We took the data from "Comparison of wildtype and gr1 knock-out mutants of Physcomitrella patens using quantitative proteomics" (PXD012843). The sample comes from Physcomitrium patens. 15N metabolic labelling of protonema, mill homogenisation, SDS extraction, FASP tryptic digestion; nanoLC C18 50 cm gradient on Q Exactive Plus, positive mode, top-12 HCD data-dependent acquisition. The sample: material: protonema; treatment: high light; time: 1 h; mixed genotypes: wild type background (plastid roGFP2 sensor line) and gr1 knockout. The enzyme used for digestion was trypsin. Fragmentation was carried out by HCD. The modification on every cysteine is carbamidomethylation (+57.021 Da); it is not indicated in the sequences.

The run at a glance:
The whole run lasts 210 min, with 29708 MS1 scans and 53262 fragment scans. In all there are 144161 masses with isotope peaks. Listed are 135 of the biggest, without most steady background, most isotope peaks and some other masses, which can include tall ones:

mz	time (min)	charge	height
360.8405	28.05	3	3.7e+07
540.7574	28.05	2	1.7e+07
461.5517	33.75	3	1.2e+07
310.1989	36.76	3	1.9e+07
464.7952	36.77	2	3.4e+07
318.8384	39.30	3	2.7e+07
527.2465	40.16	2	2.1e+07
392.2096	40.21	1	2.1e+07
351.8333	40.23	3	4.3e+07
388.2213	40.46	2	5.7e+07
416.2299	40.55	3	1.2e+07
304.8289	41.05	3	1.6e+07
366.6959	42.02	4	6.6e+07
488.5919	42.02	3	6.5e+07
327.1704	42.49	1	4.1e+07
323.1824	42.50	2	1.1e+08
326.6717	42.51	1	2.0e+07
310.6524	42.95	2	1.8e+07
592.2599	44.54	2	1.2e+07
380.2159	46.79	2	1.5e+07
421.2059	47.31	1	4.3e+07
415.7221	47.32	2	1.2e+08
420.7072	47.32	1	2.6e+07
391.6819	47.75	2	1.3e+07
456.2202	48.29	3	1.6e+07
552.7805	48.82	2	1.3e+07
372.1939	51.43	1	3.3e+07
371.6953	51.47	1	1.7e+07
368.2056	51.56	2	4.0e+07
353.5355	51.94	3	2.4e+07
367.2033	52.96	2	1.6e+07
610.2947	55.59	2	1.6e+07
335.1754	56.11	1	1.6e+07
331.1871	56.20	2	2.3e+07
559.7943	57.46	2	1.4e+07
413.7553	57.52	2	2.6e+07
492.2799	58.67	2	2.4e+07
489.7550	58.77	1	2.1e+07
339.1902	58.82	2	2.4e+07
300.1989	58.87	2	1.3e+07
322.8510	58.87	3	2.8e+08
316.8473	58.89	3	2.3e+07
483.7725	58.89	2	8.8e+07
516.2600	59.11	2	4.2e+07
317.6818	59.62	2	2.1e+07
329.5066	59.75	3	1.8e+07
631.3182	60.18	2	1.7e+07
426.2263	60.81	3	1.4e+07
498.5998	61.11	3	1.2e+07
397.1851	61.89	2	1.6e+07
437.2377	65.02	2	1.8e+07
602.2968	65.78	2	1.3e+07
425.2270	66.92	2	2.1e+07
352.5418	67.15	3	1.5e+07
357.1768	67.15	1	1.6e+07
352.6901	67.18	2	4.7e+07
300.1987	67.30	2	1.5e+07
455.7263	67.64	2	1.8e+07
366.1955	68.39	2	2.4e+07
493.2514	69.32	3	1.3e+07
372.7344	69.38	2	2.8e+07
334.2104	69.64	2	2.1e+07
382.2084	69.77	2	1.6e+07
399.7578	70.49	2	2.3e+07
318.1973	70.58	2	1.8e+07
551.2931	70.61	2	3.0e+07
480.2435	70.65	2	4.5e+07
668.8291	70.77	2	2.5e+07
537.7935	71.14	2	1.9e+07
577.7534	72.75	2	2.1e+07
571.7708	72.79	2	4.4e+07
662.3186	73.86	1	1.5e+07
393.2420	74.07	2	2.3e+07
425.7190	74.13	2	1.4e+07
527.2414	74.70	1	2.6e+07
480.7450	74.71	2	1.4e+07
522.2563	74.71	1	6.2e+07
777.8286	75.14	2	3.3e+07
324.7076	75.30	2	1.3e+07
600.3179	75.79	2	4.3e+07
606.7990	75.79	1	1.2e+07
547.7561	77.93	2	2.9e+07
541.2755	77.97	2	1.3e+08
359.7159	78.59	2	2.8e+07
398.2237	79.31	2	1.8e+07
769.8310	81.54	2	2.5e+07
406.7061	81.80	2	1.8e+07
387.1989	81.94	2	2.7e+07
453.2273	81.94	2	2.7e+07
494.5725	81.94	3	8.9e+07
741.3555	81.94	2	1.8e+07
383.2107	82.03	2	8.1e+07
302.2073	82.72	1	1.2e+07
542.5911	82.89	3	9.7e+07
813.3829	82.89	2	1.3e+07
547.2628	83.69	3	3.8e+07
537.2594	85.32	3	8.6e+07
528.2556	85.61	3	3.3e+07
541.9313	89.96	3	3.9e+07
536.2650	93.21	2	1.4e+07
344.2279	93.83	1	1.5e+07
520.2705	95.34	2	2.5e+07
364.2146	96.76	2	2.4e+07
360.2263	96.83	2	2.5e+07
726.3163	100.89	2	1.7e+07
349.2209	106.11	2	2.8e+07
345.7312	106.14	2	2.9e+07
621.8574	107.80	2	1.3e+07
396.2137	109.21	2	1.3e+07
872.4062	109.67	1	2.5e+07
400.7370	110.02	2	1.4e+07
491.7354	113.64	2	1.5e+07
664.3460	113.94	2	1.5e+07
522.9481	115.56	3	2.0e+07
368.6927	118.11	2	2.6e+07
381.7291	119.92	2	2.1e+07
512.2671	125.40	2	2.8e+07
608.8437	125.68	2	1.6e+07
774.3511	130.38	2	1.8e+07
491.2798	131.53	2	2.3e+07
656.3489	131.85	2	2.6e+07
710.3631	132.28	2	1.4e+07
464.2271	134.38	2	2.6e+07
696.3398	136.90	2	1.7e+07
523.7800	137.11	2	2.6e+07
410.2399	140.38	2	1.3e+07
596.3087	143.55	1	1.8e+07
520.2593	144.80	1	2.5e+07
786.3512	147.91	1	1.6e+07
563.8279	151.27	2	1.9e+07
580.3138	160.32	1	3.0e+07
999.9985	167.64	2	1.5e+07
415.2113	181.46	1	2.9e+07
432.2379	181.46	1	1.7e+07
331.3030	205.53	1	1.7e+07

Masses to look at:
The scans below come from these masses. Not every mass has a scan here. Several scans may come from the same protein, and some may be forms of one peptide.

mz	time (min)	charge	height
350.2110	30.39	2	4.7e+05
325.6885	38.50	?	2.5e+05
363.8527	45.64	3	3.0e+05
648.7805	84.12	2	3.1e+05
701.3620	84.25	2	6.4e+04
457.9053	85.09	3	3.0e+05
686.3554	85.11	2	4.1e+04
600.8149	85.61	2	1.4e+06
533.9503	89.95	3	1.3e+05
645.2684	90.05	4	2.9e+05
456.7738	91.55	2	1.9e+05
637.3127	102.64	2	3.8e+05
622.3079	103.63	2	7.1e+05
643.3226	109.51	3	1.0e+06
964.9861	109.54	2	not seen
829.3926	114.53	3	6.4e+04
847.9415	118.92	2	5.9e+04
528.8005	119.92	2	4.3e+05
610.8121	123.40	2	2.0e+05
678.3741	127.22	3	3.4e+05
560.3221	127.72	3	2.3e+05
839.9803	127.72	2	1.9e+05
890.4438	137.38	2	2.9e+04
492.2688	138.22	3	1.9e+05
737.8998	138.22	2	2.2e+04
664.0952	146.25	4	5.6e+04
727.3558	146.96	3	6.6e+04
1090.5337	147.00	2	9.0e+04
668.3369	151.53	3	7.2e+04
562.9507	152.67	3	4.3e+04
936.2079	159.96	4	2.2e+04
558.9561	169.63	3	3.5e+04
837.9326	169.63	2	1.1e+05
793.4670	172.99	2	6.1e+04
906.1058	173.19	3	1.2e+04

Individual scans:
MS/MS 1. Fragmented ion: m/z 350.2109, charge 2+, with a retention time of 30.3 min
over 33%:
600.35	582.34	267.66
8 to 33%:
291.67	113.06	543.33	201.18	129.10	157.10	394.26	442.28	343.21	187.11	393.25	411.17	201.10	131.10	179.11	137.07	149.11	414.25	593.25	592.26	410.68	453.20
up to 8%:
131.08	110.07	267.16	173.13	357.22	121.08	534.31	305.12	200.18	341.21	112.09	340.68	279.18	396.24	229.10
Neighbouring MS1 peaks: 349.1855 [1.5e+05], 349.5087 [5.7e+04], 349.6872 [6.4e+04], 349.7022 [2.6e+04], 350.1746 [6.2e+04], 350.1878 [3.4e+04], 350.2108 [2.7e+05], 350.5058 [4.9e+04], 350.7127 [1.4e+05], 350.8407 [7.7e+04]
Peaks accounted for: 112.09 (immonium R-NH3); 129.10 (a2); 157.10 (b2); 187.11 (y2); 291.67 (y6-H2O 2+); 341.21 (precursor-H2O 2+); 343.21 (y3); 357.22 (TVR internal); 414.25 (GTVR internal); 442.28 (y4); 543.33 (y5); 582.34 (y6-H2O); 600.35 (y6)
Potential peptides:
  VGTVRPA: 99%

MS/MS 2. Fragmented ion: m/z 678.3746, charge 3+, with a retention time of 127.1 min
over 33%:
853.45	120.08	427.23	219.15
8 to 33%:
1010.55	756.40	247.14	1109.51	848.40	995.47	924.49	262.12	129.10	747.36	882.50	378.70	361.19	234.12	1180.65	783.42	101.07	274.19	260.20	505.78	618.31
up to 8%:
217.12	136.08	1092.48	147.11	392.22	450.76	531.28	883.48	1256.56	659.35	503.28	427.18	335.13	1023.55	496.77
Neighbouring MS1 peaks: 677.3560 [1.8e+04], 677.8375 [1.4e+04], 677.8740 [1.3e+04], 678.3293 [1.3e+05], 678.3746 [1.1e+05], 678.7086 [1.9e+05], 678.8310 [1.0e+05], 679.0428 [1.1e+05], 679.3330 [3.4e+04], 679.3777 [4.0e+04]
Peaks accounted for: 101.07 (immonium Q); 274.19 (y2); 378.70 (y7 2+); 392.22 (b7 2+); 427.23 (y8 2+); 496.77 (b9-H2O 2+); 503.28 (y10-H2O 2+); 505.78 (b9 2+); 531.28 (y5); 659.35 (y6); 756.40 (y7); 783.42 (b7); 853.45 (y8); 882.50 (b8); 924.49 (y9); 1010.55 (b9); 1023.55 (y10); 1180.65 (b11)
Potential peptides:
  KPLSIEDVQVAPPQAGEVR: 99%

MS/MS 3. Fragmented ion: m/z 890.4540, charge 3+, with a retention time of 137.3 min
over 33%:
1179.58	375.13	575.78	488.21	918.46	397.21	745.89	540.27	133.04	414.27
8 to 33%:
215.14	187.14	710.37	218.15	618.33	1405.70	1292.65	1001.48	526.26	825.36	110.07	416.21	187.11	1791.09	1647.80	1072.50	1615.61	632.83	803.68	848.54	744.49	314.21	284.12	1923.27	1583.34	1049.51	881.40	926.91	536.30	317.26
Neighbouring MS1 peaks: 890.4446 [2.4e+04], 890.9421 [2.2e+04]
Peaks accounted for: 110.07 (immonium H); 187.14 (a2); 215.14 (b2); 218.15 (y2); 314.21 (b3); 414.27 (y4); 540.27 (b10 2+); 575.78 (b11 2+); 710.37 (b14 2+); 745.89 (b15 2+); 918.46 (y8); 1405.70 (y13)
Potential peptides:
  TLVAYHEAGHALVGALM[+15.9949]PEYDPVAK picked at isotope +1: 90%

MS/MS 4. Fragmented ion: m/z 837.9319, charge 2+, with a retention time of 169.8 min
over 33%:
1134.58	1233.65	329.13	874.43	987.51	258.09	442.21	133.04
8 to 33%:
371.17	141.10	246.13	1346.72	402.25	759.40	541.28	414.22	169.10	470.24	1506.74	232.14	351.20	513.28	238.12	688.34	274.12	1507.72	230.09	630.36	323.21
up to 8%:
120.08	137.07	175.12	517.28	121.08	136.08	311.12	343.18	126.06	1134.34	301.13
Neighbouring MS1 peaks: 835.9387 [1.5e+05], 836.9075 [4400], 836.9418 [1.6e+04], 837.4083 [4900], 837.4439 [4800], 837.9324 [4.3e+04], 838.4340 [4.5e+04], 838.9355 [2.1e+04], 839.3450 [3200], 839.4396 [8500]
Peaks accounted for: 120.08 (immonium F); 133.04 (immonium C(cam)); 141.10 (a2); 169.10 (b2); 175.12 (y1); 230.09 (PC-CO internal); 232.14 (y2); 246.13 (CI-CO internal); 258.09 (PC internal); 274.12 (CI internal); 301.13 (a3); 311.12 (b3-H2O); 329.13 (b3); 371.17 (PCI internal); 402.25 (y4); 414.22 (a4); 442.21 (b4); 470.24 (PCIV internal); 513.28 (a5); 517.28 (y5); 541.28 (b5); 630.36 (y6); 688.34 (b6); 759.40 (y7); 874.43 (y8); 987.51 (y9); 1134.58 (y10); 1233.65 (y11); 1346.72 (y12); 1506.74 (y13)
Potential peptides:
  APCIVFIDEIDAVGR: 99%

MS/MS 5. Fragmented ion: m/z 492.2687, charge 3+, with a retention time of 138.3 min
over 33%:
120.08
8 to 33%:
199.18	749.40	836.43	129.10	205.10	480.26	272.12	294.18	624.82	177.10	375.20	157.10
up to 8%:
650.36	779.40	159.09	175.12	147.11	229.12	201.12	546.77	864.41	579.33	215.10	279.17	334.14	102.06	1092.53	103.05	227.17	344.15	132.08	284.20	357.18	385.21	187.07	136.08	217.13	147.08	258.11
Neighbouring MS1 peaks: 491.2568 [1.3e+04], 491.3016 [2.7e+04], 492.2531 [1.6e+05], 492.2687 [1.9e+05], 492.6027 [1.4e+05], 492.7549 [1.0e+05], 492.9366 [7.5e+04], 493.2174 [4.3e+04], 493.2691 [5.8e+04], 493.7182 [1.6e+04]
Peaks accounted for: 120.08 (immonium F); 129.10 (GV-CO internal); 157.10 (GV internal); 175.12 (y1); 199.18 (a2); 201.12 (DI-CO internal); 215.10 (VD internal); 227.17 (b2); 229.12 (DI internal); 272.12 (GVD internal); 284.20 (b3); 344.15 (DID internal); 375.20 (y6 2+); 385.21 (IGVD internal); 546.77 (y9 2+); 624.82 (y11 2+); 749.40 (y6); 864.41 (y7); 1092.53 (y9)
Potential peptides:
  IIGVDIDPSKFDR: 99%

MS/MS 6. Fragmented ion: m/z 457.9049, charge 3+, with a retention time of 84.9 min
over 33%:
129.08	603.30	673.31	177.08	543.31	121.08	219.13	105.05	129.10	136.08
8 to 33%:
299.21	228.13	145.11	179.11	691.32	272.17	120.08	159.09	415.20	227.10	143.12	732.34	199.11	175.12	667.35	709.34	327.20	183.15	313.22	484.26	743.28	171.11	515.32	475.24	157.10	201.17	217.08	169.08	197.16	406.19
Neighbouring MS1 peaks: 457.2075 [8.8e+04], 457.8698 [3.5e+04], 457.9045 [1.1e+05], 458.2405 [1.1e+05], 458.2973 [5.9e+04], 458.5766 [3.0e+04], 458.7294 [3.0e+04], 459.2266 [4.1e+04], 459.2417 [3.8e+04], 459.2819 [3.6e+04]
Peaks accounted for: 159.09 (immonium W); 175.12 (y1); 406.19 (y7-H2O 2+); 415.20 (y7 2+); 475.24 (y3); 515.32 (a5); 543.31 (b5); 603.30 (y5); 732.34 (y6)
Potential peptides:
  KVSDLPEGANWR: 90%

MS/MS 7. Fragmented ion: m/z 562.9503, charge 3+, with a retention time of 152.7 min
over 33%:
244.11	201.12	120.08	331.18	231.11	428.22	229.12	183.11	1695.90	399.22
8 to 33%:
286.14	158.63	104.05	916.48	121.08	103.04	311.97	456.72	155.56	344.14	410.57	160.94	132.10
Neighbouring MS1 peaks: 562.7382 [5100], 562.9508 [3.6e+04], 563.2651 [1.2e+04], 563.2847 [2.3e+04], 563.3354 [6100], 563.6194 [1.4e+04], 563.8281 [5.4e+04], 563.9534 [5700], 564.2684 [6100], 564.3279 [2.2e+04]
Peaks accounted for: 120.08 (immonium F); 201.12 (a2); 229.12 (b2); 344.14 (b3); 428.22 (y4); 916.48 (y8)
Potential peptides:
  LDDINEAFDLLHSGK: 90%

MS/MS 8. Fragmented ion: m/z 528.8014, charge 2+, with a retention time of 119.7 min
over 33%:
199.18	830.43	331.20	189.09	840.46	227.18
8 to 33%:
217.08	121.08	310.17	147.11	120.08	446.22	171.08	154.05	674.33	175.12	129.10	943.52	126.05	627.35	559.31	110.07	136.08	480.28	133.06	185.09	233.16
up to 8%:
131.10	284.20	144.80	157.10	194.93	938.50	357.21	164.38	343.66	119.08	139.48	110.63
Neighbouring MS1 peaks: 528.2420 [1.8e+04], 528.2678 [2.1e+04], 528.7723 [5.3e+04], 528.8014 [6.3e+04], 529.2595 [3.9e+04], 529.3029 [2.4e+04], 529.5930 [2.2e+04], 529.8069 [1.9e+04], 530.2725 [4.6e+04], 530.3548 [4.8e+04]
Relative to scan 5, this peptide measures about 418.20 Da lighter. The peaks in common include scan 5's b2 and b3. Moved by the same mass: scan 5's y6 to 331.20 (y3 here), y7 to 446.22 (y4 here), y9 to 674.33 (y6 here).
Peaks accounted for: 129.10 (y1-H2O); 147.11 (y1); 157.10 (GV internal); 185.09 (PS internal); 199.18 (a2); 227.18 (b2); 284.20 (b3); 331.20 (y3); 446.22 (y4); 480.28 (b5-H2O); 559.31 (y5); 674.33 (y6); 830.43 (y8); 943.52 (y9)
Potential peptides:
  IIGVDIDPSK: 99%

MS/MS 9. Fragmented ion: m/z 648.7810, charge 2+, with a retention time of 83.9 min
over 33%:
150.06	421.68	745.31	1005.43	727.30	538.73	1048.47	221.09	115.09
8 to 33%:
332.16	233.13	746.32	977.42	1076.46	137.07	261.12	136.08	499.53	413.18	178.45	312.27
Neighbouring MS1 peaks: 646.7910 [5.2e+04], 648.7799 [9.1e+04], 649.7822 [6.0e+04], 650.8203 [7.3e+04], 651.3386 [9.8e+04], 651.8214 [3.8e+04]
Peaks accounted for: 136.08 (immonium Y); 150.06 (y1); 221.09 (y2); 233.13 (PY-CO internal); 261.12 (PY internal); 332.16 (PYA internal); 421.68 (b8 2+); 538.73 (b10 2+); 727.30 (b7-H2O); 745.31 (b7); 1005.43 (b9); 1048.47 (a10); 1076.46 (b10)
Potential peptides:
  ADRDEASPYAAM: 90%

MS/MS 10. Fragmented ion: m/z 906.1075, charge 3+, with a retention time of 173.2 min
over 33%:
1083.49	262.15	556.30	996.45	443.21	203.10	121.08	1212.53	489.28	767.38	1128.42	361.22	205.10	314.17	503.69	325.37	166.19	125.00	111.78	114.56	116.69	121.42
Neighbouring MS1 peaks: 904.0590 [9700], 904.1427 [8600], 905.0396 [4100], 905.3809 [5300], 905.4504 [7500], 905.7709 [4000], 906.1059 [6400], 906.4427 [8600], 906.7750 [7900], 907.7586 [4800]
Peaks accounted for: 203.10 (TT internal); 262.15 (y2); 314.17 (b3); 361.22 (y3); 443.21 (b4); 489.28 (y4); 556.30 (b5); 767.38 (y6); 996.45 (y8); 1083.49 (y9)
Potential peptides:
  IAEELIYGAENVTTGASNDFMQVSR picked at isotope +1: 85%
  something else: 15%

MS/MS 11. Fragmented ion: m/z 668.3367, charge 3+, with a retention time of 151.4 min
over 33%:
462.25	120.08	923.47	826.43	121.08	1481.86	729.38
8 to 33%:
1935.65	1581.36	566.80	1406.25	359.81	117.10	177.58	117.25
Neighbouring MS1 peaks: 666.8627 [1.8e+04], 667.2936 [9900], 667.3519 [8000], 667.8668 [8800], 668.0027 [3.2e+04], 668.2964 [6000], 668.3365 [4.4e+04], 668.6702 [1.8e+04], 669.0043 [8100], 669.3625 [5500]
Peaks accounted for: 120.08 (immonium F); 462.25 (y9 2+); 729.38 (y7); 826.43 (y8); 923.47 (y9)
Potential peptides:
  LFDSNGNFIAPPAPDVEAK picked at isotope +1: 55%
  something else: 45%

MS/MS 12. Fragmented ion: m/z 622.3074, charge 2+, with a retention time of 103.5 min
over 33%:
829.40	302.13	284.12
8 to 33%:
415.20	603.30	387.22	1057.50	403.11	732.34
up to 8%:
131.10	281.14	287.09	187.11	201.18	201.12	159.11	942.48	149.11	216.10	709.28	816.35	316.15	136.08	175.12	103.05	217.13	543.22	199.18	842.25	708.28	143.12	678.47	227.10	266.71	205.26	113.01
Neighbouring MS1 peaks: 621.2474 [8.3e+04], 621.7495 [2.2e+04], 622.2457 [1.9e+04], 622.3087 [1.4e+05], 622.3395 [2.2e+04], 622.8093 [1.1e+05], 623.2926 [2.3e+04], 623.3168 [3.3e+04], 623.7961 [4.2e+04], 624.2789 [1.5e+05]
Against scan 6, the neutral mass is about 128.09 Da lighter. The peaks in common include scan 6's y1, y5, y6 and y7 2+.
Peaks accounted for: 159.11 (a2); 175.12 (y1); 187.11 (b2); 227.10 (PE internal); 284.12 (b3-H2O); 302.13 (b3); 316.15 (SDL internal); 415.20 (y7 2+); 603.30 (y5); 732.34 (y6); 829.40 (y7); 942.48 (y8); 1057.50 (y9)
Potential peptides:
  VSDLPEGANWR: 99%

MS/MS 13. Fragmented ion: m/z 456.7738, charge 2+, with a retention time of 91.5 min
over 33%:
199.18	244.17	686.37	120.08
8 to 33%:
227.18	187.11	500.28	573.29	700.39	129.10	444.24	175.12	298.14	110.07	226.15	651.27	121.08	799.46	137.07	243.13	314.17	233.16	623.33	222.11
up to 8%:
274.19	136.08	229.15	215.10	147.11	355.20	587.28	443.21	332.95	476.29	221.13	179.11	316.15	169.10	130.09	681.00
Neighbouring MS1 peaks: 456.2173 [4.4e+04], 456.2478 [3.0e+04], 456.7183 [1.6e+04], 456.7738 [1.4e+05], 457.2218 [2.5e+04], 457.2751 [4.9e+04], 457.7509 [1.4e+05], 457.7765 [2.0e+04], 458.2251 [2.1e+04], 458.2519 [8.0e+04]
Peaks accounted for: 129.10 (y1-H2O); 130.09 (y1-NH3); 147.11 (y1); 199.18 (a2); 226.15 (y2-H2O); 227.18 (b2); 243.13 (LE internal); 244.17 (y2); 298.14 (AEP internal); 314.17 (LEA internal); 355.20 (y3-H2O); 444.24 (y4); 573.29 (y5); 686.37 (y6); 799.46 (y7)
Potential peptides:
  LLLEAEPK: 99%

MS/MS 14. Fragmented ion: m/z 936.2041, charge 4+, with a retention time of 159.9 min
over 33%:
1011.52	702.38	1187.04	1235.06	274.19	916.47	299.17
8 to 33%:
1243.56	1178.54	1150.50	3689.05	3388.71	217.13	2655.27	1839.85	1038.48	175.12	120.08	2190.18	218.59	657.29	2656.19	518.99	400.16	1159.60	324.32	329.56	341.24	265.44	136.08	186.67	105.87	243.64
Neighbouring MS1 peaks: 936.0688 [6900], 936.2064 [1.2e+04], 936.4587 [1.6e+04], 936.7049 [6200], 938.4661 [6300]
Peaks accounted for: 120.08 (immonium F); 175.12 (y1); 274.19 (y2); 299.17 (b3); 702.38 (y6); 916.47 (y8); 1011.52 (b12); 1187.04 (y23 2+); 1235.06 (y24-NH3 2+)
Potential peptides:
  IGQLSLGGGGGNPFLGQSAGQQSDHSMATADVIDAEVR picked at isotope +1: 60%
  something else: 40%

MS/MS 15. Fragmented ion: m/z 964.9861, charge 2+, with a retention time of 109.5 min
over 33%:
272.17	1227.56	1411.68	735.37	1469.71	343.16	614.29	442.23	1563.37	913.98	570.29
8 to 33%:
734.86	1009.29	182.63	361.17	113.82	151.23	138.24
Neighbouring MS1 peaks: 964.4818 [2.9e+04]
Peaks accounted for: 272.17 (y2); 343.16 (b4-H2O); 361.17 (b4); 442.23 (b5-H2O); 570.29 (b7-H2O); 614.29 (y10 2+); 734.86 (y13 2+); 1227.56 (y10); 1411.68 (y12)
Potential peptides:
  TSATVGAIHENAEVFEPR picked at isotope +1: 90%

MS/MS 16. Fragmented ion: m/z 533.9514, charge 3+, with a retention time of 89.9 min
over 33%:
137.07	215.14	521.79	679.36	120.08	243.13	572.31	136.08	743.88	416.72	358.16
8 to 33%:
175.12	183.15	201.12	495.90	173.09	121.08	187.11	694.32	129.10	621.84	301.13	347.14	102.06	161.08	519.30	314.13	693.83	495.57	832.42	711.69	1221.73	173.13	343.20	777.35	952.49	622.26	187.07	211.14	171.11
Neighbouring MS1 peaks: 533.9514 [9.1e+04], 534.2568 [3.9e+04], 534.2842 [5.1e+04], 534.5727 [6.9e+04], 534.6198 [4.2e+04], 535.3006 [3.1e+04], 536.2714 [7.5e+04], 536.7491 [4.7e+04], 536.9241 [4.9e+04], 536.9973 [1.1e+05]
Peaks accounted for: 102.06 (immonium E); 173.13 (VT-CO internal); 175.12 (y1); 183.15 (PI-CO internal); 201.12 (VT internal); 211.14 (PI internal); 215.14 (a2); 243.13 (b2); 314.13 (PTD internal); 358.16 (b3); 416.72 (y7 2+); 519.30 (y4); 521.79 (y9 2+); 572.31 (y10 2+); 621.84 (y11 2+); 679.36 (y12 2+); 743.88 (y13 2+); 832.42 (y7)
Potential peptides:
  IEDVTPIPTDSTRR: 99%

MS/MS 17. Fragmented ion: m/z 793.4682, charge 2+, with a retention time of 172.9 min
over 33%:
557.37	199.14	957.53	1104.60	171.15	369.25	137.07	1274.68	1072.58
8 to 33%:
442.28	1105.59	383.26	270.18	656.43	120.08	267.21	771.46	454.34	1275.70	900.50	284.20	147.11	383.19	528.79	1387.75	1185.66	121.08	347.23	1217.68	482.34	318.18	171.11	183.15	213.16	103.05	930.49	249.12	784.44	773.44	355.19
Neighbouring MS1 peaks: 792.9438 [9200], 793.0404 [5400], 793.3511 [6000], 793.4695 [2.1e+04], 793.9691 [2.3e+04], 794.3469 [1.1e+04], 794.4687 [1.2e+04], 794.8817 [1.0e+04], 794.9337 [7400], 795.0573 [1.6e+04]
Peaks accounted for: 120.08 (immonium F); 147.11 (y1); 171.11 (LG internal); 171.15 (a2); 199.14 (b2); 213.16 (VL internal); 270.18 (VLG internal); 284.20 (LGL internal); 318.18 (GLF internal); 347.23 (y3); 369.25 (b4); 383.26 (VLGL internal); 454.34 (a5); 482.34 (b5); 557.37 (y5); 656.43 (y6); 771.46 (y7); 900.50 (y8); 930.49 (b9); 957.53 (y9); 1104.60 (y10); 1217.68 (y11); 1274.68 (y12)
Potential peptides:
  VVLGLFGEDVPITVK: 99%

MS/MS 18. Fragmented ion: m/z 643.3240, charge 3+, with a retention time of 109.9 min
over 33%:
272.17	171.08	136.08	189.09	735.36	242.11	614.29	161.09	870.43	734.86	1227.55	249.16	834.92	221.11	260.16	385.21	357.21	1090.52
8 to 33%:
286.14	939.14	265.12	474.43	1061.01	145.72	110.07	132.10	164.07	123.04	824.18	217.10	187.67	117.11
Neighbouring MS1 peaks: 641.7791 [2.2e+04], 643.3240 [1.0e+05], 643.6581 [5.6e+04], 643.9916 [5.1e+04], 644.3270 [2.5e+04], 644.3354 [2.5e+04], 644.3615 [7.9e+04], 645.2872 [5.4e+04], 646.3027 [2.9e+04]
Peaks accounted for: 110.07 (immonium H); 161.09 (a2); 171.08 (b2-H2O); 189.09 (b2); 242.11 (b3-H2O); 272.17 (y2); 614.29 (y10 2+); 734.86 (y13 2+); 735.36 (y13 2+ 13C); 834.92 (y15 2+); 870.43 (y16 2+); 1090.52 (y9)
Potential peptides:
  TSATVGAIHENAEVFEPR: 90%

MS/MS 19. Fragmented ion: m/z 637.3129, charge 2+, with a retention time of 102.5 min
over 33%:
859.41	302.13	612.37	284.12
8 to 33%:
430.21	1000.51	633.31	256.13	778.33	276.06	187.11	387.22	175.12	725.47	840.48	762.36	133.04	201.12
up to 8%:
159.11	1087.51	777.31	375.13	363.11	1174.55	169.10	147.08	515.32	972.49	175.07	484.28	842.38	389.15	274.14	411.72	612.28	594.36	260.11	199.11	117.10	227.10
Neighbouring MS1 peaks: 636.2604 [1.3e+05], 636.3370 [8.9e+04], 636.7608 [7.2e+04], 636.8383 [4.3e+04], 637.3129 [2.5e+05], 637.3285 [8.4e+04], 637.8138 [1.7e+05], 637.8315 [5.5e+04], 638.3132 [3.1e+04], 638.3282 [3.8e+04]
Peaks accounted for: 159.11 (a2); 169.10 (b2-H2O); 175.12 (y1); 187.11 (b2); 199.11 (PE-CO internal); 227.10 (PE internal); 274.14 (a3); 284.12 (b3-H2O); 302.13 (b3); 430.21 (y7 2+); 633.31 (y5); 762.36 (y6); 842.38 (y7-NH3); 859.41 (y7); 972.49 (y8); 1087.51 (y9); 1174.55 (y10)
Potential peptides:
  VSDLPEGTNWR: 99%
Apparently also in the isolation window: SSVCDIPPTGLK, charge 2, m/z 637.33; its peaks: 175.07 (b2); 515.32 (y5); 612.37 (y6); 840.48 (y8); 1000.51 (y9)

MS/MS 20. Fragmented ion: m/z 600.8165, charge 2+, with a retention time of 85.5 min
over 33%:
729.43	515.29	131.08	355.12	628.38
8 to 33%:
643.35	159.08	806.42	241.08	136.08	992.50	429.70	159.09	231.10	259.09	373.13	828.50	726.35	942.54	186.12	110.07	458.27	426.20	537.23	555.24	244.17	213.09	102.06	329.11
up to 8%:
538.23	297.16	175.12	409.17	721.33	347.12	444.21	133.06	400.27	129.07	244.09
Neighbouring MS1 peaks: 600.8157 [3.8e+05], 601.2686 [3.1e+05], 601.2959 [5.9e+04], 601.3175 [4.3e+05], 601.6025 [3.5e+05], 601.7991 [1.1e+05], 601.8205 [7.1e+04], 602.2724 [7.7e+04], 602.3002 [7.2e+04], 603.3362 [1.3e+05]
Peaks accounted for: 102.06 (a1); 175.12 (y1); 231.10 (a2); 241.08 (b2-H2O); 244.09 (EN internal); 259.09 (b2); 355.12 (b3-H2O); 373.13 (b3); 444.21 (ENVT internal); 458.27 (y4); 515.29 (y5); 555.24 (b5-H2O); 628.38 (y6); 729.43 (y7); 828.50 (y8); 942.54 (y9)
Potential peptides:
  EENVTLGPSVR: 99%

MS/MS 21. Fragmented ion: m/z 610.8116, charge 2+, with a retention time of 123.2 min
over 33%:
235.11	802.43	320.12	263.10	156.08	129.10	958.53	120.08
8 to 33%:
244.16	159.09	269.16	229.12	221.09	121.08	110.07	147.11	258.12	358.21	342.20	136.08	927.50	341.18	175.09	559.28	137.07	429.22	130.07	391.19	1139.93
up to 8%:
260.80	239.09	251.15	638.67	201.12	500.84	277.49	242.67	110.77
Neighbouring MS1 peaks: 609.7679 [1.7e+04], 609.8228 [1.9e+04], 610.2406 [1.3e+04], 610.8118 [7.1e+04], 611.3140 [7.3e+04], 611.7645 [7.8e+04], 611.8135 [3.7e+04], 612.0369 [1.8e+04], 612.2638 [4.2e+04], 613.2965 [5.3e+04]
Peaks accounted for: 120.08 (immonium F); 129.10 (y1-H2O); 147.11 (y1); 201.12 (VT internal); 235.11 (a2); 244.16 (y2); 263.10 (b2); 320.12 (b3); 341.18 (y3-NH3); 358.21 (y3); 802.43 (y7); 958.53 (y9)
Potential peptides:
  DFGVTETLNPK: 99%

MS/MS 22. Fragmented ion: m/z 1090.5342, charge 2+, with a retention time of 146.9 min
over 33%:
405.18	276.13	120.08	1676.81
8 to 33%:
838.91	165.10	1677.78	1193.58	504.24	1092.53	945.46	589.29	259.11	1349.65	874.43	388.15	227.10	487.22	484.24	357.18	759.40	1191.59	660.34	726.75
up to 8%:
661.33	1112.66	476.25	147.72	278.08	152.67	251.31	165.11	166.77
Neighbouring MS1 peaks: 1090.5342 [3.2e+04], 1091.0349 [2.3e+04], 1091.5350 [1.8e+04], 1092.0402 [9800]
Peaks accounted for: 120.08 (immonium F); 227.10 (PE internal); 259.11 (b2-NH3); 276.13 (b2); 357.18 (QEV internal); 388.15 (b3-NH3); 405.18 (b3); 476.25 (a4); 484.24 (PETGV internal); 487.22 (b4-NH3); 504.24 (b4); 589.29 (y6); 759.40 (y8); 838.91 (y17 2+); 874.43 (y9); 945.46 (y10); 1092.53 (y11); 1193.58 (y12); 1676.81 (y17)
Potential peptides:
  FQEVPETGVTFADVAGADQAK: 99%

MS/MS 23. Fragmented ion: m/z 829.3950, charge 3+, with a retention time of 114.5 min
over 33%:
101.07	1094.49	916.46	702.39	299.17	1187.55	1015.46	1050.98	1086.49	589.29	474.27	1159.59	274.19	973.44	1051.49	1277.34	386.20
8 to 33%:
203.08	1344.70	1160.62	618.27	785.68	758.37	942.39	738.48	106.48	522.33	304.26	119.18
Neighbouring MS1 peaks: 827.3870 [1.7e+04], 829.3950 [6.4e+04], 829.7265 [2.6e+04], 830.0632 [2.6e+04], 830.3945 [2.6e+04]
Peaks accounted for: 101.07 (immonium Q); 274.19 (y2); 299.17 (b3); 386.20 (b4); 474.27 (y4); 589.29 (y5); 702.39 (y6); 916.46 (y8); 1015.46 (y19 2+); 1050.98 (y20 2+); 1094.49 (y21 2+); 1159.59 (y11)
Potential peptides:
  LGQSAGQQSDHSMATADVIDAEVR: 90%

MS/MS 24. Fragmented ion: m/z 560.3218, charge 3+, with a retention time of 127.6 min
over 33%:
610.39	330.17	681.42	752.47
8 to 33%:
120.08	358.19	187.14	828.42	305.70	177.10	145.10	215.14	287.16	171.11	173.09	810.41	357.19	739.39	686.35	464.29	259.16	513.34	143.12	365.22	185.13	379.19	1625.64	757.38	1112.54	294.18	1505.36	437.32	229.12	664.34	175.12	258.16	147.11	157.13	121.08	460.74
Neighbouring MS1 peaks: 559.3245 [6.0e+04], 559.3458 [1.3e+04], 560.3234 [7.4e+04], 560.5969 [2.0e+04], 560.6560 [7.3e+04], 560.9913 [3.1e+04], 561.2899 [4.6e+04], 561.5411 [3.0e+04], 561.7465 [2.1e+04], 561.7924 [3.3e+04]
Peaks accounted for: 143.12 (AV-CO internal); 145.10 (a2); 147.11 (y1); 157.13 (AL-CO internal); 171.11 (AV internal); 173.09 (b2); 185.13 (AL internal); 294.18 (PPV internal); 305.70 (y6 2+); 365.22 (APPV internal); 464.29 (PPVAV internal); 513.34 (y5); 610.39 (y6); 681.42 (y7); 686.35 (b8); 752.47 (y8); 757.38 (b9); 810.41 (b10-H2O); 828.42 (b10)
Potential peptides:
  TAANALSGAAVAAPPVAVK: 99%

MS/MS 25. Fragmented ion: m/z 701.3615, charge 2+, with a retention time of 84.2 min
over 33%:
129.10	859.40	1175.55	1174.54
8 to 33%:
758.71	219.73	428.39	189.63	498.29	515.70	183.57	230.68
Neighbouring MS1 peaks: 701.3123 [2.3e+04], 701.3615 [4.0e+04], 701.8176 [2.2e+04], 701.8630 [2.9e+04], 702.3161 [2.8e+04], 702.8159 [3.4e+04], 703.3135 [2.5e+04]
Peaks accounted for: 859.40 (y7); 1174.54 (y10)
Potential peptides:
  KVSDLPEGTNWR: 60%
  something else: 40%

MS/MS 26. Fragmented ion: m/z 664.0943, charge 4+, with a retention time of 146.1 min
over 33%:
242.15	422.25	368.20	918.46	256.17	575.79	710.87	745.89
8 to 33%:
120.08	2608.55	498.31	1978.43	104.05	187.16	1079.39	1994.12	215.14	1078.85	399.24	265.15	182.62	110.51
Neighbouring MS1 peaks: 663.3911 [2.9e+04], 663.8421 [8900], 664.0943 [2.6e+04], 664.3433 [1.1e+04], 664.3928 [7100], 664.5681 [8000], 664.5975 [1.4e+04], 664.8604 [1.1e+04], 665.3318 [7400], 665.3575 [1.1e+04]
Peaks accounted for: 104.05 (immonium M); 215.14 (b2); 242.15 (GAL internal); 265.15 (y5 2+); 575.79 (b11 2+); 745.89 (b15 2+); 918.46 (y8)
Potential peptides:
  TLVAYHEAGHALVGALMPEYDPVAK picked at isotope +1: 60%
  something else: 40%

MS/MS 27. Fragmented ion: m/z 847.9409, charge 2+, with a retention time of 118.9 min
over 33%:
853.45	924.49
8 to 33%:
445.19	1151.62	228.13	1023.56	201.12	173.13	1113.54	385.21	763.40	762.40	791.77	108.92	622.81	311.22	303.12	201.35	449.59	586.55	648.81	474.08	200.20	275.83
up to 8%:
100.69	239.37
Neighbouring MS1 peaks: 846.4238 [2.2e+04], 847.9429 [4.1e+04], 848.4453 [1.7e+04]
Against scan 2, the neutral mass is about 338.23 Da lighter. The peaks in common include that scan's y8, y9 and y10. Moved by the same mass: that scan's b7 to 445.19 (b4 here).
Peaks accounted for: 173.13 (a2); 201.12 (b2); 228.13 (VQ internal); 445.19 (b4); 853.45 (y8); 924.49 (y9); 1023.56 (y10); 1151.62 (y11)
Potential peptides:
  SIEDVQVAPPQAGEVR: 90%

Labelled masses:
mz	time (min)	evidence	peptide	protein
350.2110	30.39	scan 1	VGTVRPA	Phosphate transporter (A0A2K1IPB6)
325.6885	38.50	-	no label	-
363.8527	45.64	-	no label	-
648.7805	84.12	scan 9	ADRDEASPYAAM	40S ribosomal protein S14 (A9TNC8)
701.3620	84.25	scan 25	KVSDLPEGTNWR (uncertain)	AAA+ ATPase domain-containing protein (A0A7I4CKH4), if the peptide is right
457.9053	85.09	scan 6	KVSDLPEGANWR	a variant or close relative of AAA+ ATPase domain-containing protein (A0A7I4CKH4)
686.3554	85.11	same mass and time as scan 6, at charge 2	KVSDLPEGANWR	a variant or close relative of AAA+ ATPase domain-containing protein (A0A7I4CKH4)
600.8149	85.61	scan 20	EENVTLGPSVR	40S ribosomal protein S14 (A9TNC8)
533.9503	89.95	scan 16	IEDVTPIPTDSTRR	40S ribosomal protein S14 (A9TNC8)
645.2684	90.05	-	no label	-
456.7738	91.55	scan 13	LLLEAEPK	Aldehyde dehydrogenase domain-containing protein (A9S190)
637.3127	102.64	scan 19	VSDLPEGTNWR	AAA+ ATPase domain-containing protein (A0A7I4CKH4)
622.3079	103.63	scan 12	VSDLPEGANWR	a variant or close relative of AAA+ ATPase domain-containing protein (A0A7I4CKH4)
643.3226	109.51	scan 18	TSATVGAIHENAEVFEPR	Phosphate transporter (A0A2K1IPB6)
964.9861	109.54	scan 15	TSATVGAIHENAEVFEPR picked at isotope +1	Phosphate transporter (A0A2K1IPB6)
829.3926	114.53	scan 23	LGQSAGQQSDHSMATADVIDAEVR	AAA+ ATPase domain-containing protein (A0A7I4CKH4)
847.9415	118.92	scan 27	SIEDVQVAPPQAGEVR	S-(hydroxymethyl)glutathione dehydrogenase (A9SCG3)
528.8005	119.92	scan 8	IIGVDIDPSK	S-(hydroxymethyl)glutathione dehydrogenase (A9SCG3)
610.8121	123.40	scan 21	DFGVTETLNPK	S-(hydroxymethyl)glutathione dehydrogenase (A9SCG3)
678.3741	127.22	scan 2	KPLSIEDVQVAPPQAGEVR	S-(hydroxymethyl)glutathione dehydrogenase (A9SCG3)
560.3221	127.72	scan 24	TAANALSGAAVAAPPVAVK	a variant or close relative of AAA+ ATPase domain-containing protein (A0A7I4CKH4)
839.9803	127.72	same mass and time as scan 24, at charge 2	TAANALSGAAVAAPPVAVK	a variant or close relative of AAA+ ATPase domain-containing protein (A0A7I4CKH4)
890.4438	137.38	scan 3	TLVAYHEAGHALVGALM[+15.9949]PEYDPVAK picked at isotope +1	AAA+ ATPase domain-containing protein (A0A7I4CKH4)
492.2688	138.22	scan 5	IIGVDIDPSKFDR	S-(hydroxymethyl)glutathione dehydrogenase (A9SCG3)
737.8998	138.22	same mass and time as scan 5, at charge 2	IIGVDIDPSKFDR	S-(hydroxymethyl)glutathione dehydrogenase (A9SCG3)
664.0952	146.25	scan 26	TLVAYHEAGHALVGALMPEYDPVAK picked at isotope +1 (uncertain)	AAA+ ATPase domain-containing protein (A0A7I4CKH4), if the peptide is right
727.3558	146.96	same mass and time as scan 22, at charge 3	FQEVPETGVTFADVAGADQAK	a variant or close relative of AAA+ ATPase domain-containing protein (A0A7I4CKH4)
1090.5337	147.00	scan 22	FQEVPETGVTFADVAGADQAK	a variant or close relative of AAA+ ATPase domain-containing protein (A0A7I4CKH4)
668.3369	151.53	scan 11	LFDSNGNFIAPPAPDVEAK picked at isotope +1 (uncertain)	Phosphate transporter (A0A2K1IPB6), if the peptide is right
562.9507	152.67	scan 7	LDDINEAFDLLHSGK	S-(hydroxymethyl)glutathione dehydrogenase (A9SCG3)
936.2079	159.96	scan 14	IGQLSLGGGGGNPFLGQSAGQQSDHSMATADVIDAEVR picked at isotope +1 (uncertain)	AAA+ ATPase domain-containing protein (A0A7I4CKH4), if the peptide is right
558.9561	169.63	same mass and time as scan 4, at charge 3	APCIVFIDEIDAVGR	AAA+ ATPase domain-containing protein (A0A7I4CKH4)
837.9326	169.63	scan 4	APCIVFIDEIDAVGR	AAA+ ATPase domain-containing protein (A0A7I4CKH4)
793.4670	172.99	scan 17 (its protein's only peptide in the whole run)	VVLGLFGEDVPITVK	Peptidyl-prolyl cis-trans isomerase (A0A2K1JKX4) (rests on one peptide)
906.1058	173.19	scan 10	IAEELIYGAENVTTGASNDFMQVSR picked at isotope +1	a variant or close relative of AAA+ ATPase domain-containing protein (A0A7I4CKH4)

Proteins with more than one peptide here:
- Scans 1, 15 and 18: 2 peptides of Phosphate transporter (LOC112275027, A0A2K1IPB6). These scans cover residues 323-340 and 579-585 of its 639 residues. Scan 11 may belong here too.
- Scans 2, 5, 7, 8, 21 and 27: 6 peptides of S-(hydroxymethyl)glutathione dehydrogenase (LOC112294548, A9SCG3). These scans cover residues 20-38, 222-234, 237-247 and 355-369 of its 380 residues.
- Scans 3, 4, 6, 10, 12, 19, 22, 23 and 24: 9 peptides of AAA+ ATPase domain-containing protein (LOC112275813, A0A7I4CKH4) or of its close relatives. Scans 14, 25 and 26 may belong here too.
- Scans 9, 16 and 20: 3 peptides of 40S ribosomal protein S14 (LOC112292145, A9TNC8). These scans cover residues 12-22, 64-75 and 129-142 of its 151 residues.